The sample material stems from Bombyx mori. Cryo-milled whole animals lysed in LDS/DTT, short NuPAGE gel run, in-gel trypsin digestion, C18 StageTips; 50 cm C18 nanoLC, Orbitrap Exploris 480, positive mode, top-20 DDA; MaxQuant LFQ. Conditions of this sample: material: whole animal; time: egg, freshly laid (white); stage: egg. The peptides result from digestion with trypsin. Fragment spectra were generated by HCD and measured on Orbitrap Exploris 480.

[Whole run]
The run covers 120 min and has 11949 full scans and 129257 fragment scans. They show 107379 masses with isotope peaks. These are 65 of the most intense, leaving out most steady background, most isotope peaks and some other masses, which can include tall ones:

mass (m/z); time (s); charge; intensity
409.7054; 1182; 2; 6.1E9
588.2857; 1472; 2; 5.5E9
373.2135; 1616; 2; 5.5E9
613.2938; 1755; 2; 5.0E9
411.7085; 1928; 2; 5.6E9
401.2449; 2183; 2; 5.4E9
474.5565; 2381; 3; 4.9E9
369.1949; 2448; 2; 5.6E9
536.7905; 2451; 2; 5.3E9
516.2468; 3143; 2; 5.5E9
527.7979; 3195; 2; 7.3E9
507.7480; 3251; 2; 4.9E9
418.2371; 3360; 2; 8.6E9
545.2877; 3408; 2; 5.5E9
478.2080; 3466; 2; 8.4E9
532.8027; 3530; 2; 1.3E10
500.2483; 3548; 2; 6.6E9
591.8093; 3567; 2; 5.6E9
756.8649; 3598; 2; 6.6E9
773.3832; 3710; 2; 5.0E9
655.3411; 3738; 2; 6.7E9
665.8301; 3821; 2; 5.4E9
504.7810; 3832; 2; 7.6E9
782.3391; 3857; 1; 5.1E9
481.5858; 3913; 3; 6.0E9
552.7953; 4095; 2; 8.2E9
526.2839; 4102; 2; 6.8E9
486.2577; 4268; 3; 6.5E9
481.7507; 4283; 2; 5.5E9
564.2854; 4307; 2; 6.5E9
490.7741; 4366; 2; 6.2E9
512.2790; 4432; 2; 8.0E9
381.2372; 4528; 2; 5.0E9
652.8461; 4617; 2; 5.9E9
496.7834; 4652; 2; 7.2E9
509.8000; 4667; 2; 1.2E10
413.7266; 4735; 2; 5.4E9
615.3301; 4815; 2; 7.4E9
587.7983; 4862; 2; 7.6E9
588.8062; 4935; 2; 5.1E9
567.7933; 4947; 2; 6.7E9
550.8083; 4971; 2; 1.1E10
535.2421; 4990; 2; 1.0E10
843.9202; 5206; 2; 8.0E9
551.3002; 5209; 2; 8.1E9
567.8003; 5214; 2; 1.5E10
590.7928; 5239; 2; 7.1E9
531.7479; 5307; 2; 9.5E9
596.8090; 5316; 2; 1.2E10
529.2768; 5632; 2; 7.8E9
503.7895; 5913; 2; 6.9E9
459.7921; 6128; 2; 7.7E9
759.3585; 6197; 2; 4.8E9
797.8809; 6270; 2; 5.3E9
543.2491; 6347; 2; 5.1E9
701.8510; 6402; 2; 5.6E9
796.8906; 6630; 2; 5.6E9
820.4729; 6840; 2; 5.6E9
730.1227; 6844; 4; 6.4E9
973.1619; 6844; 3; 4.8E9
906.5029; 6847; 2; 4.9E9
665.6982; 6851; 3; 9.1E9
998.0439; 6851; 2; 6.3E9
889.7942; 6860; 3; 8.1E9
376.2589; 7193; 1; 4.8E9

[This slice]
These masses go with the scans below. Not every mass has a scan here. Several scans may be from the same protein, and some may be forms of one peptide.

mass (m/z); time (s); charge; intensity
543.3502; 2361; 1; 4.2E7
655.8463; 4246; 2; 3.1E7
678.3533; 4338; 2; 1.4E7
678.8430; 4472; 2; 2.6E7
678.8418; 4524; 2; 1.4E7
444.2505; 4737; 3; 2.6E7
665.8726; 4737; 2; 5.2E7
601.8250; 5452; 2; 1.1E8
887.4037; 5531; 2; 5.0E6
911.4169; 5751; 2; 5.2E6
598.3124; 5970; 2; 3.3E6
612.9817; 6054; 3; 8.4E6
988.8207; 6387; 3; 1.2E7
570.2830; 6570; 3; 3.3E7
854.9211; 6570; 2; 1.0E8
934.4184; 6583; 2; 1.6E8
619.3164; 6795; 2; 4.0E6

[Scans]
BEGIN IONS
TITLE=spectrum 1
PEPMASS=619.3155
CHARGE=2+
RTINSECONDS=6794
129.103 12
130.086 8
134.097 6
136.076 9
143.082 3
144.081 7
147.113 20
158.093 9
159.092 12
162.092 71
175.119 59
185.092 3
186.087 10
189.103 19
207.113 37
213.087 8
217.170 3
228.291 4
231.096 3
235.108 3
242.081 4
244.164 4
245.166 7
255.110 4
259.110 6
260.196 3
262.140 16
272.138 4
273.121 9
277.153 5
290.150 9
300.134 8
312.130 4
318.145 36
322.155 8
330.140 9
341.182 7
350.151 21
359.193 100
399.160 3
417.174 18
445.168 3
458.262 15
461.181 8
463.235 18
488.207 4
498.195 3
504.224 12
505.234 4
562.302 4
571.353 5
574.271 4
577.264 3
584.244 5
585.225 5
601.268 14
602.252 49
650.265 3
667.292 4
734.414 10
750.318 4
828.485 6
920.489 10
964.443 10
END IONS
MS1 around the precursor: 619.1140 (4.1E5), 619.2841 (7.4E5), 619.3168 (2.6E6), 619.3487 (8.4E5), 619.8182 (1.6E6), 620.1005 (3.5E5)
Peak assignments:
147.113: y1
262.140: y2
359.193: y3
458.262: y4
734.414: y6
920.489: y7
318.145: b2
504.224: b3
667.292: b4
129.103: y1-H2O
130.086: y1-NH3
341.182: y3-H2O
300.134: b2-H2O
650.265: b4-NH3
162.092: a1
290.150: a2
185.092: int PD-CO
213.087: int PD
277.153: int YL
322.155: int WY-CO
350.151: int WY
463.235: int WYL
562.302: int WYLV
136.076: Y immonium
159.092: W immonium
Peptide: [+42.0106]-FQWYLVPDK
Posterior probability: 0.85

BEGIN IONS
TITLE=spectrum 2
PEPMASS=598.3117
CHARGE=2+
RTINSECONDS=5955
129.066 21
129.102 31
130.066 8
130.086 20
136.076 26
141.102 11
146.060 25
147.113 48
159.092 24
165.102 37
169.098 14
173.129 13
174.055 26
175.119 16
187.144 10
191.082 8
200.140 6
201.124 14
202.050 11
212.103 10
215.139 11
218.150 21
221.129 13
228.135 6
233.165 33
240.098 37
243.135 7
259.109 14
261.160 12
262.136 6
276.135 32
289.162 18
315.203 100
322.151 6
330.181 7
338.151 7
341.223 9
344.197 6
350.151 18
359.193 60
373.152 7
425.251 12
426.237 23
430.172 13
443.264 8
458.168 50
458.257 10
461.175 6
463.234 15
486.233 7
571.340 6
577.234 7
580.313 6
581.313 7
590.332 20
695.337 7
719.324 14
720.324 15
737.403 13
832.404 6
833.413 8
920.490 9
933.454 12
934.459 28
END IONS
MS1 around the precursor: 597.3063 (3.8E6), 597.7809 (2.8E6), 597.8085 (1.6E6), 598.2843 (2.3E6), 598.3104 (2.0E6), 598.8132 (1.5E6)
Compared with scan 1, the neutral mass is about 42.01 Da lighter. Shared peaks include scan 1's y1, y2, y3, y4 and y7. Moved by the same mass: that scan's b2 to 276.135.
Peak assignments:
147.113: y1
262.136: y2
359.193: y3
458.257: y4
571.340: y5
920.490: y7
276.135: b2
129.102: y1-H2O
130.086: y1-NH3
259.109: b2-NH3
463.234: int WYL
136.076: Y immonium
159.092: W immonium
Peptide: FQWYLVPDK
Posterior probability: 0.99

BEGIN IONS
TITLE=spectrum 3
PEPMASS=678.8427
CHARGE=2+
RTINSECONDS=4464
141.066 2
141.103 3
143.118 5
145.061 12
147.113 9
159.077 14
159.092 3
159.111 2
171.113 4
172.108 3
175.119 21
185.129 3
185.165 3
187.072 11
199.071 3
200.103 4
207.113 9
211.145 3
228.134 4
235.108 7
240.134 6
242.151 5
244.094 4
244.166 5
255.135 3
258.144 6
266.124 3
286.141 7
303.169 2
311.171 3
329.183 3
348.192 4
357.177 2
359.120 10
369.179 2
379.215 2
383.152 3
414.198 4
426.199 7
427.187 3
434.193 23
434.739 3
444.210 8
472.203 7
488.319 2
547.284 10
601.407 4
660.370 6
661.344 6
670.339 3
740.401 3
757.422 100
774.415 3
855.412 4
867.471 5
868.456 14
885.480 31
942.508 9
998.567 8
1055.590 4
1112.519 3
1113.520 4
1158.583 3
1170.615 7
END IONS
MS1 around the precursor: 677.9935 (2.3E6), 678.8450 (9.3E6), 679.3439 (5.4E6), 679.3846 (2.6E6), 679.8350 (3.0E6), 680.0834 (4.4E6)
Peak assignments:
175.119: y1
547.284: y5
660.370: y6
757.422: y7
379.215: y7^2
885.480: y8
998.567: y9
1055.590: y10
1170.615: y11
187.072: b2
359.120: b4
472.203: b5
740.401: y7-NH3
867.471: y8-H2O
868.456: y8-NH3
159.077: a2
444.210: a5
143.118: int GI-CO
145.061: int GS
171.113: int GI
211.145: int PL
240.134: int IGS-H2O
242.151: int IQ
244.094: int AN[+0.9840]G
258.144: int IGS
286.141: int N[+0.9840]GI
357.177: int AN[+0.9840]GI
414.198: int N[+0.9840]GIQ
Peptide: DAN[+0.9840]GIQPLIGSDR
Posterior probability: 0.99

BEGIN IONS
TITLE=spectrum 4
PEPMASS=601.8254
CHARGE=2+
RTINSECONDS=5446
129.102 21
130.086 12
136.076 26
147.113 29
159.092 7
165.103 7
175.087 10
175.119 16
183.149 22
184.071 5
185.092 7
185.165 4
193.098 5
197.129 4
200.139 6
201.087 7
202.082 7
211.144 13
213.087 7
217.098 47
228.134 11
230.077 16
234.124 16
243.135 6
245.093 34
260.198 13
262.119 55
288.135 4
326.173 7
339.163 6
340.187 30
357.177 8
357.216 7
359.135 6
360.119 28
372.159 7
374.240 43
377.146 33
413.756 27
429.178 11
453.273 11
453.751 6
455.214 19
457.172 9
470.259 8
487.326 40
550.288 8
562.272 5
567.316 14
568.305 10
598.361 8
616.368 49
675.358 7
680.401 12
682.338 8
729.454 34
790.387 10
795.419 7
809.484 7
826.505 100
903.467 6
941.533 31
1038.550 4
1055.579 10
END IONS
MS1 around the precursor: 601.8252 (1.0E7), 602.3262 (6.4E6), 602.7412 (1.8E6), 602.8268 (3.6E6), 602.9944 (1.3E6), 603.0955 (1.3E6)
Peak assignments:
147.113: y1
260.198: y2
374.240: y3
487.326: y4
616.368: y5
729.454: y6
826.505: y7
413.756: y7^2
941.533: y8
1055.579: y9
262.119: b2
377.146: b3
129.102: y1-H2O
130.086: y1-NH3
357.216: y3-NH3
598.361: y5-H2O
809.484: y7-NH3
1038.550: y9-NH3
245.093: b2-NH3
359.135: b3-H2O
360.119: b3-NH3
457.172: b4-NH3
234.124: a2
183.149: int PI-CO
185.092: int DP-CO
200.139: int IN-CO
202.082: int ND-CO
211.144: int PI
213.087: int DP
228.134: int IN
230.077: int ND
243.135: int IE
326.173: int DPI
340.187: int PIE
357.177: int EIN
453.273: int PIEI
455.214: int DPIE
470.259: int IEIN
567.316: int PIEIN
680.401: int PIEINL
Peptide: FNDPIEINLK
Posterior probability: 0.99

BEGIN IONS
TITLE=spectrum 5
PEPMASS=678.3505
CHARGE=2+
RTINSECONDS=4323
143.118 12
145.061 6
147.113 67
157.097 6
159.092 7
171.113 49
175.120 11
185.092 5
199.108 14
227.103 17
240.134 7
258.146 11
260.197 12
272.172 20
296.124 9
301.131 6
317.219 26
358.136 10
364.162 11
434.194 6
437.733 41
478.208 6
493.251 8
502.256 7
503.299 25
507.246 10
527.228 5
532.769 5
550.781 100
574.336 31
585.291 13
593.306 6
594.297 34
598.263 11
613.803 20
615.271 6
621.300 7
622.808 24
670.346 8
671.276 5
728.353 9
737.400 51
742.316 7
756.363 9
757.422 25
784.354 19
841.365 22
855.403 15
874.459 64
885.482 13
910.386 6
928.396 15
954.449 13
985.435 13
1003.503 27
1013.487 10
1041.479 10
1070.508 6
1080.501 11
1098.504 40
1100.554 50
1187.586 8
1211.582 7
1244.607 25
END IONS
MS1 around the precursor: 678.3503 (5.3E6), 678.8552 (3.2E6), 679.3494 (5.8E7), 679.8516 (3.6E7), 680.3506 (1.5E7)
Compared with scan 3, this peptide measures about 0.98 Da lighter. The peaks in common include scan 3's y1, y7 and y8. Shifted by that mass: that scan's b4 to 358.136.
Peak assignments:
175.120: y1
757.422: y7
885.482: y8
358.136: b4
Peptide: DANGIQPLIGSDR
Posterior probability: 0.90

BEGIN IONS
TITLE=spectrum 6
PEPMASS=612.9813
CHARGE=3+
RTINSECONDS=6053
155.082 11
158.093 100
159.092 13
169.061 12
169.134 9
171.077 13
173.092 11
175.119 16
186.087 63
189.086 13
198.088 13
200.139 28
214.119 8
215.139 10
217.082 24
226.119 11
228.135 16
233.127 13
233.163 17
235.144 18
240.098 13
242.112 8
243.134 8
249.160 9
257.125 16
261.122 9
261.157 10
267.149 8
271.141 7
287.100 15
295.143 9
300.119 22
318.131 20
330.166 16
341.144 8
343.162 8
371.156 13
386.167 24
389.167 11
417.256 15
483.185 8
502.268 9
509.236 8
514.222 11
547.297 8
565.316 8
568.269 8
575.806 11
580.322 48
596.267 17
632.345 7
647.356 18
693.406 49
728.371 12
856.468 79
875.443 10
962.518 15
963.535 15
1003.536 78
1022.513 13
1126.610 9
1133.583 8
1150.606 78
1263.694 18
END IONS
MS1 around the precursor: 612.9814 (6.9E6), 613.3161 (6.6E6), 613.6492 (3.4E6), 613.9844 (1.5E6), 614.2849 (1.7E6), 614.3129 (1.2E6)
Peak assignments:
417.256: y3
580.322: y4
693.406: y5
856.468: y6
1003.536: y7
502.268: y7^2
1150.606: y8
575.806: y8^2
1263.694: y9
632.345: y9^2
186.087: b2
257.125: b3
1133.583: y8-NH3
169.061: b2-NH3
240.098: b3-NH3
341.144: b4-NH3
158.093: a2
155.082: int AT-H2O
171.077: int TS-H2O
173.092: int AT
189.086: int TS
215.139: int EI-CO
217.082: int SE
243.134: int EI
267.149: int FF-CO
295.143: int FF
300.119: int TSE-H2O
318.131: int TSE
330.166: int SEI
389.167: int ATSE
547.297: int IYNR
Peptide: NAATSEIFFYIYNRK
Posterior probability: 0.99

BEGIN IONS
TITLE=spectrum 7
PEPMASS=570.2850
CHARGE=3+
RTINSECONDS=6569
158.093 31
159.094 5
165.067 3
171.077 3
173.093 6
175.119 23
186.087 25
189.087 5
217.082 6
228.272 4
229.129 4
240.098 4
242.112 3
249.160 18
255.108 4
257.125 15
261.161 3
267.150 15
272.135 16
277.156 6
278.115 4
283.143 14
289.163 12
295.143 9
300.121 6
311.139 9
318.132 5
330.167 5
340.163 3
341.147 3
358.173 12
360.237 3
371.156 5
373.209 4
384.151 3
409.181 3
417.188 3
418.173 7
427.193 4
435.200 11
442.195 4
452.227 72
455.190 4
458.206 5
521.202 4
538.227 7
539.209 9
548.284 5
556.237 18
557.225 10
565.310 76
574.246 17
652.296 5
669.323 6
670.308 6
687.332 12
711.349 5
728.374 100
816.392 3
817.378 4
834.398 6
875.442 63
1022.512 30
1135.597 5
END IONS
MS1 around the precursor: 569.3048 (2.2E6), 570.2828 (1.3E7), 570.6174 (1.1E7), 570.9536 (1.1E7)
Relative to scan 6, this peptide measures about 128.09 Da lighter. Recurring here: that scan's b2 and b3. Moved by the same mass: scan 6's y3 to 289.163 (y2 here), y4 to 452.227 (y3 here), y5 to 565.310 (y4 here), y6 to 728.374 (y5 here), y7 to 875.442 (y6 here).
Peak assignments:
175.119: y1
289.163: y2
452.227: y3
565.310: y4
728.374: y5
875.442: y6
1022.512: y7
1135.597: y8
186.087: b2
257.125: b3
358.173: b4
574.246: b6
687.332: b7
834.398: b8
272.135: y2-NH3
435.200: y3-NH3
548.284: y4-NH3
711.349: y5-NH3
240.098: b3-NH3
340.163: b4-H2O
341.147: b4-NH3
427.193: b5-H2O
556.237: b6-H2O
557.225: b6-NH3
669.323: b7-H2O
670.308: b7-NH3
816.392: b8-H2O
817.378: b8-NH3
158.093: a2
229.129: a3
171.077: int TS-H2O
173.093: int AT
189.087: int TS
217.082: int SE
249.160: int YI-CO
261.161: int IF
267.150: int FF-CO
277.156: int YI
278.115: int YN
283.143: int FY-CO
295.143: int FF
300.121: int TSE-H2O
311.139: int FY
318.132: int TSE
330.167: int SEI
458.206: int FFY
Peptide: NAATSEIFFYIYNR
Posterior probability: 0.99

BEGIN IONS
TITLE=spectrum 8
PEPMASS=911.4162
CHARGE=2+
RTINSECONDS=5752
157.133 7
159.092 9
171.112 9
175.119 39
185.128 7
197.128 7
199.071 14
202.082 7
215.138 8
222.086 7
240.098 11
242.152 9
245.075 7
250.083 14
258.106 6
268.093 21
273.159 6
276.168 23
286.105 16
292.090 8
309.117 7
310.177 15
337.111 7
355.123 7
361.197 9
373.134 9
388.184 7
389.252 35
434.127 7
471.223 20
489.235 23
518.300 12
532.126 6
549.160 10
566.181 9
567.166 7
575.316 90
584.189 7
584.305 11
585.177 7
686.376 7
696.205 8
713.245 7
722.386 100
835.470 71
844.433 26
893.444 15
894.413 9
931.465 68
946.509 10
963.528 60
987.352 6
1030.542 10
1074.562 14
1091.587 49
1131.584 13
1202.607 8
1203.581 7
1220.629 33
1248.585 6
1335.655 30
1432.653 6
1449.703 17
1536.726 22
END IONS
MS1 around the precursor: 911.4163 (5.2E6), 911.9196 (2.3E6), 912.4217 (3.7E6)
Peak assignments:
175.119: y1
276.168: y2
389.252: y3
518.300: y4
575.316: y5
722.386: y6
835.470: y7
963.528: y8
1091.587: y9
1220.629: y10
1335.655: y11
1449.703: y12
1536.726: y13
286.105: b2
373.134: b3
946.509: y8-NH3
1074.562: y9-NH3
1202.607: y10-H2O
268.093: b2-H2O
355.123: b3-H2O
584.189: b5-H2O
585.177: b5-NH3
713.245: b6-H2O
258.106: a2
197.128: int LT-H2O
202.082: int NS
215.138: int LT
242.152: int QL
245.075: int DE
Peptide: [+42.0106]-ENSNDEQQLFGELTR
Posterior probability: 0.75

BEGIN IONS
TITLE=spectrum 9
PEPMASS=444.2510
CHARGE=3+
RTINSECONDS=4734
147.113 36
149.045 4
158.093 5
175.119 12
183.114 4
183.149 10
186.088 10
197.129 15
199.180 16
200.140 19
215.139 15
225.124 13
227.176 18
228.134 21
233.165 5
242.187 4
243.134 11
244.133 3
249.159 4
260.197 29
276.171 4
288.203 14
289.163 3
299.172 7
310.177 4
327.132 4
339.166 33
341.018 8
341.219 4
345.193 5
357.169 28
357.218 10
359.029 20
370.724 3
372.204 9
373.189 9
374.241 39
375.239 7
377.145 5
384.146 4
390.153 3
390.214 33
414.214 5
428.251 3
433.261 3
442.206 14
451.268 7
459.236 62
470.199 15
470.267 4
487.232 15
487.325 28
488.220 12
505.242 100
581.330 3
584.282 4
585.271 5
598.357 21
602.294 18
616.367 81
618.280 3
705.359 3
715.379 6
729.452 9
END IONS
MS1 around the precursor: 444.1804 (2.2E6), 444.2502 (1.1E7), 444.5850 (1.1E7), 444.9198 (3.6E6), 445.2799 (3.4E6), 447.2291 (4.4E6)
Against scan 4, the neutral mass is about 128.09 Da heavier. The peaks in common include that scan's y1, y2, y3, y4, y5 and y6. Moved by the same mass: scan 4's b2 to 390.214 (b3 here), b3 to 505.242 (b4 here).
Peak assignments:
147.113: y1
260.197: y2
374.241: y3
487.325: y4
616.367: y5
729.452: y6
276.171: b2
390.214: b3
505.242: b4
602.294: b5
715.379: b6
242.187: y2-H2O
598.357: y5-H2O
372.204: b3-H2O
373.189: b3-NH3
487.232: b4-H2O
488.220: b4-NH3
584.282: b5-H2O
585.271: b5-NH3
200.140: int IN-CO
215.139: int IE-CO
225.124: int IE-H2O
228.134: int IN
243.134: int IE
327.132: int NDP
341.219: int INL
377.145: int FND
Peptide: KFNDPIEINLK
Posterior probability: 0.99

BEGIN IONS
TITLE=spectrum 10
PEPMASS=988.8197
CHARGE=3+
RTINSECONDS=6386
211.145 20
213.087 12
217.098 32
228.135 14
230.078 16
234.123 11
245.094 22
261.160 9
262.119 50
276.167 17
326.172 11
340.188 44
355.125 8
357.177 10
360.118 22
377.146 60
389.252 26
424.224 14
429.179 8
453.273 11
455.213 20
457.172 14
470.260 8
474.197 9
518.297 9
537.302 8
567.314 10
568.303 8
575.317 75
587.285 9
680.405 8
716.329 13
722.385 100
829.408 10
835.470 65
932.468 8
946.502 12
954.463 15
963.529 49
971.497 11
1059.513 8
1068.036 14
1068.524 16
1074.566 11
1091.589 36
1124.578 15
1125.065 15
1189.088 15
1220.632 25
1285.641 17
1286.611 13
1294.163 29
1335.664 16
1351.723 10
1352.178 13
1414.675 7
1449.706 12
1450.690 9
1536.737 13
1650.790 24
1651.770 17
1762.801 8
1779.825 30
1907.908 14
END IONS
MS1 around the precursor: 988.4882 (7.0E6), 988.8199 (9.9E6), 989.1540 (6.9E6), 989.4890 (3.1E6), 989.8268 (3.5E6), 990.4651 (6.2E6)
Peak assignments:
276.167: y2
389.252: y3
518.297: y4
575.317: y5
722.385: y6
835.470: y7
963.529: y8
1091.589: y9
1220.632: y10
1335.664: y11
1449.706: y12
1536.737: y13
1650.790: y14
1779.825: y15
1907.908: y16
954.463: y16^2
1068.036: y18^2
1124.578: y19^2
1189.088: y20^2
1294.163: y22^2
262.119: b2
377.146: b3
474.197: b4
587.285: b5
716.329: b6
829.408: b7
946.502: y8-NH3
1074.566: y9-NH3
1762.801: y15-NH3
1059.513: y18-NH3^2
1285.641: y22-NH3^2
245.094: b2-NH3
360.118: b3-NH3
457.172: b4-NH3
234.123: a2
211.145: int PI
213.087: int DP
228.135: int IN
230.078: int ND
261.160: int LF
326.172: int DPI
340.188: int PIE
357.177: int EIN
453.273: int PIEI
455.213: int DPIE
470.260: int IEIN
567.314: int PIEIN
680.405: int PIEINL
Peptide: FNDPIEINLKENSNDEQQLFGELTR with an M+1 precursor
Posterior probability: 0.99

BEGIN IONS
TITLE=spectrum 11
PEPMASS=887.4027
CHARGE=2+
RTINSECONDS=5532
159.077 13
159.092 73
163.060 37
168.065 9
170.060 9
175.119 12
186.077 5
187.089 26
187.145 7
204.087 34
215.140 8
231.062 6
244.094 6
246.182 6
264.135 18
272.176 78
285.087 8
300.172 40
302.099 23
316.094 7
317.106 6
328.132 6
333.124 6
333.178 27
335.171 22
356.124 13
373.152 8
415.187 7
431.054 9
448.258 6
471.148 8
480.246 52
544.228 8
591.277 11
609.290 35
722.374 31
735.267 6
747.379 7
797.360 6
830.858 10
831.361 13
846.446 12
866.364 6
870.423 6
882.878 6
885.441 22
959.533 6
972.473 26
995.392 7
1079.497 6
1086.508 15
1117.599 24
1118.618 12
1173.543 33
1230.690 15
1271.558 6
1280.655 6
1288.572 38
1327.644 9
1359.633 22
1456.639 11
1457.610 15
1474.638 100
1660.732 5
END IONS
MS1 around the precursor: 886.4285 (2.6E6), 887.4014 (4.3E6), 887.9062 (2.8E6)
Peak assignments:
333.178: y3
480.246: y4
609.290: y5
722.374: y6
885.441: y7
972.473: y8
1086.508: y9
1173.543: y10
1288.572: y11
1474.638: y13
1660.732: y14
830.858: y14^2
300.172: b2
591.277: y5-H2O
1271.558: y11-NH3
1456.639: y13-H2O
1457.610: y13-NH3
272.176: a2
302.099: int N[+0.9840]AD
373.152: int WN[+0.9840]A
159.092: W immonium
831.361: y14^2 isotope
Peptide: IWN[+0.9840]ADSNSYLEFGEK
Posterior probability: 0.99

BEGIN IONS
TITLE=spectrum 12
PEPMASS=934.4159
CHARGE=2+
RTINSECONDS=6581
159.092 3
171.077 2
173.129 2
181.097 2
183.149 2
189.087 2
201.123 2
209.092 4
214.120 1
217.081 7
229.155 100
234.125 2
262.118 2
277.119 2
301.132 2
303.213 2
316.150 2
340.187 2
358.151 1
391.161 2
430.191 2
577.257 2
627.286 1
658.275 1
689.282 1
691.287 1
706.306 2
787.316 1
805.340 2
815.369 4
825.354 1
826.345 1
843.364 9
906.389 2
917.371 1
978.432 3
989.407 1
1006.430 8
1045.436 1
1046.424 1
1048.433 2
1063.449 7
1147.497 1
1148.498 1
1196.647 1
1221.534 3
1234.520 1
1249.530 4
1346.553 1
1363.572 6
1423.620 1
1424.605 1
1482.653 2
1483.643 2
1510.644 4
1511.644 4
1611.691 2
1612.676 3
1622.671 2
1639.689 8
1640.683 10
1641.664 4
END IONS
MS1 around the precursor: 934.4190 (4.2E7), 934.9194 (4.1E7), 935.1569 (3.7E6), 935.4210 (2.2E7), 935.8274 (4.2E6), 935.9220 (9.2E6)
Peak assignments:
229.155: y2
217.081: b2
316.150: b3
430.191: b4
577.257: b5
706.306: b6
843.364: b7
1006.430: b8
1063.449: b9
1249.530: b10
1363.572: b11
1510.644: b12
1639.689: b13
340.187: y3-H2O
689.282: b6-NH3
825.354: b7-H2O
826.345: b7-NH3
989.407: b8-NH3
1045.436: b9-H2O
1046.424: b9-NH3
1346.553: b11-NH3
1622.671: b13-NH3
189.087: a2
815.369: a7
978.432: a8
1221.534: a10
1482.653: a12
1611.691: a13
214.120: int VN
234.125: int NF-CO
262.118: int NF
277.119: int FE
301.132: int HY
358.151: int HYG
391.161: int NFE
159.092: W immonium
1511.644: b12 isotope
1640.683: b13 isotope
Peptide: TDVNFEHYGWNFEPL
Posterior probability: 0.99

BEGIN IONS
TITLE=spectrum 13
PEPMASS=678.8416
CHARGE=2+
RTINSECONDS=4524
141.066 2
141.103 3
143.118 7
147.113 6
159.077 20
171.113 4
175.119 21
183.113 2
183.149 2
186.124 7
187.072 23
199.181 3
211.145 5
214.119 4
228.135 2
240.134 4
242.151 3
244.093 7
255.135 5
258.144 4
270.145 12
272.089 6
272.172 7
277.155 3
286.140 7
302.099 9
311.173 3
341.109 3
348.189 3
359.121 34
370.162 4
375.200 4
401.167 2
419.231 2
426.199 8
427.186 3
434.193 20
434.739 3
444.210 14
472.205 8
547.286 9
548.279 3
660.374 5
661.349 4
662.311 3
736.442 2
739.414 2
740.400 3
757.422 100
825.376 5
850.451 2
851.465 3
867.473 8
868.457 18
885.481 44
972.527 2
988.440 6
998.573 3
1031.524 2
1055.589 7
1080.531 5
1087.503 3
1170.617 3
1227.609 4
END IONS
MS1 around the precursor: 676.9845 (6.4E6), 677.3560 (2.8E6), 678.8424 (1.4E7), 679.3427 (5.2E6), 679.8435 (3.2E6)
Same precursor as scan 3. Recurring here: scan 3's y1, y5, y6, y7, y8, y9, y10 and y11.
Peak assignments:
175.119: y1
547.286: y5
660.374: y6
757.422: y7
885.481: y8
998.573: y9
1055.589: y10
1170.617: y11
187.072: b2
302.099: b3
359.121: b4
472.205: b5
739.414: y7-H2O
740.400: y7-NH3
867.473: y8-H2O
868.457: y8-NH3
341.109: b4-H2O
159.077: a2
444.210: a5
143.118: int GI-CO
171.113: int GI
183.149: int PL-CO
211.145: int PL
240.134: int IGS-H2O
242.151: int IQ
244.093: int AN[+0.9840]G
258.144: int IGS
286.140: int N[+0.9840]GI
Peptide: DAN[+0.9840]GIQPLIGSDR
Posterior probability: 0.99

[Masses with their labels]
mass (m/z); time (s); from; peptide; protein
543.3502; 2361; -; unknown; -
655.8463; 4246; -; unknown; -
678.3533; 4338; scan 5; DANGIQPLIGSDR; 30K protein 24 (H9B457)
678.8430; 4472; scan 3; DAN[+0.9840]GIQPLIGSDR; 30K protein 24 (H9B457)
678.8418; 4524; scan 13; DAN[+0.9840]GIQPLIGSDR; 30K protein 24 (H9B457)
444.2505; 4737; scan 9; KFNDPIEINLK; 30K protein 24 (H9B457)
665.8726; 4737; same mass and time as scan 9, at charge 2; KFNDPIEINLK; 30K protein 24 (H9B457)
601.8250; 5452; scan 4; FNDPIEINLK; 30K protein 24 (H9B457)
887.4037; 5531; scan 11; IWN[+0.9840]ADSNSYLEFGEK; 30K protein 24 (H9B457)
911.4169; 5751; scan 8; [+42.0106]-ENSNDEQQLFGELTR (uncertain); 30K protein 24 (H9B457), if the peptide is right
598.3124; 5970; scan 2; FQWYLVPDK; 30K protein 24 (H9B457)
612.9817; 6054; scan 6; NAATSEIFFYIYNRK; 30K protein 24 (H9B457)
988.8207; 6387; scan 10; FNDPIEINLKENSNDEQQLFGELTR with an M+1 precursor; 30K protein 24 (H9B457)
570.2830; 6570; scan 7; NAATSEIFFYIYNR; 30K protein 24 (H9B457)
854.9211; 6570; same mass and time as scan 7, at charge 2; NAATSEIFFYIYNR; 30K protein 24 (H9B457)
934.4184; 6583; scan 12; TDVNFEHYGWNFEPL; 30K protein 24 (H9B457)
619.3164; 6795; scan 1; [+42.0106]-FQWYLVPDK; 30K protein 24 (H9B457)

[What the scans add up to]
- Scans 1, 2, 3, 4, 5, 6, 7, 9, 10, 11, 12 and 13: 9 peptides of 30K protein 24 (101735775, H9B457). These scans cover residues 148-175 and 181-244 of its 244 residues. Scan 8 may belong here too.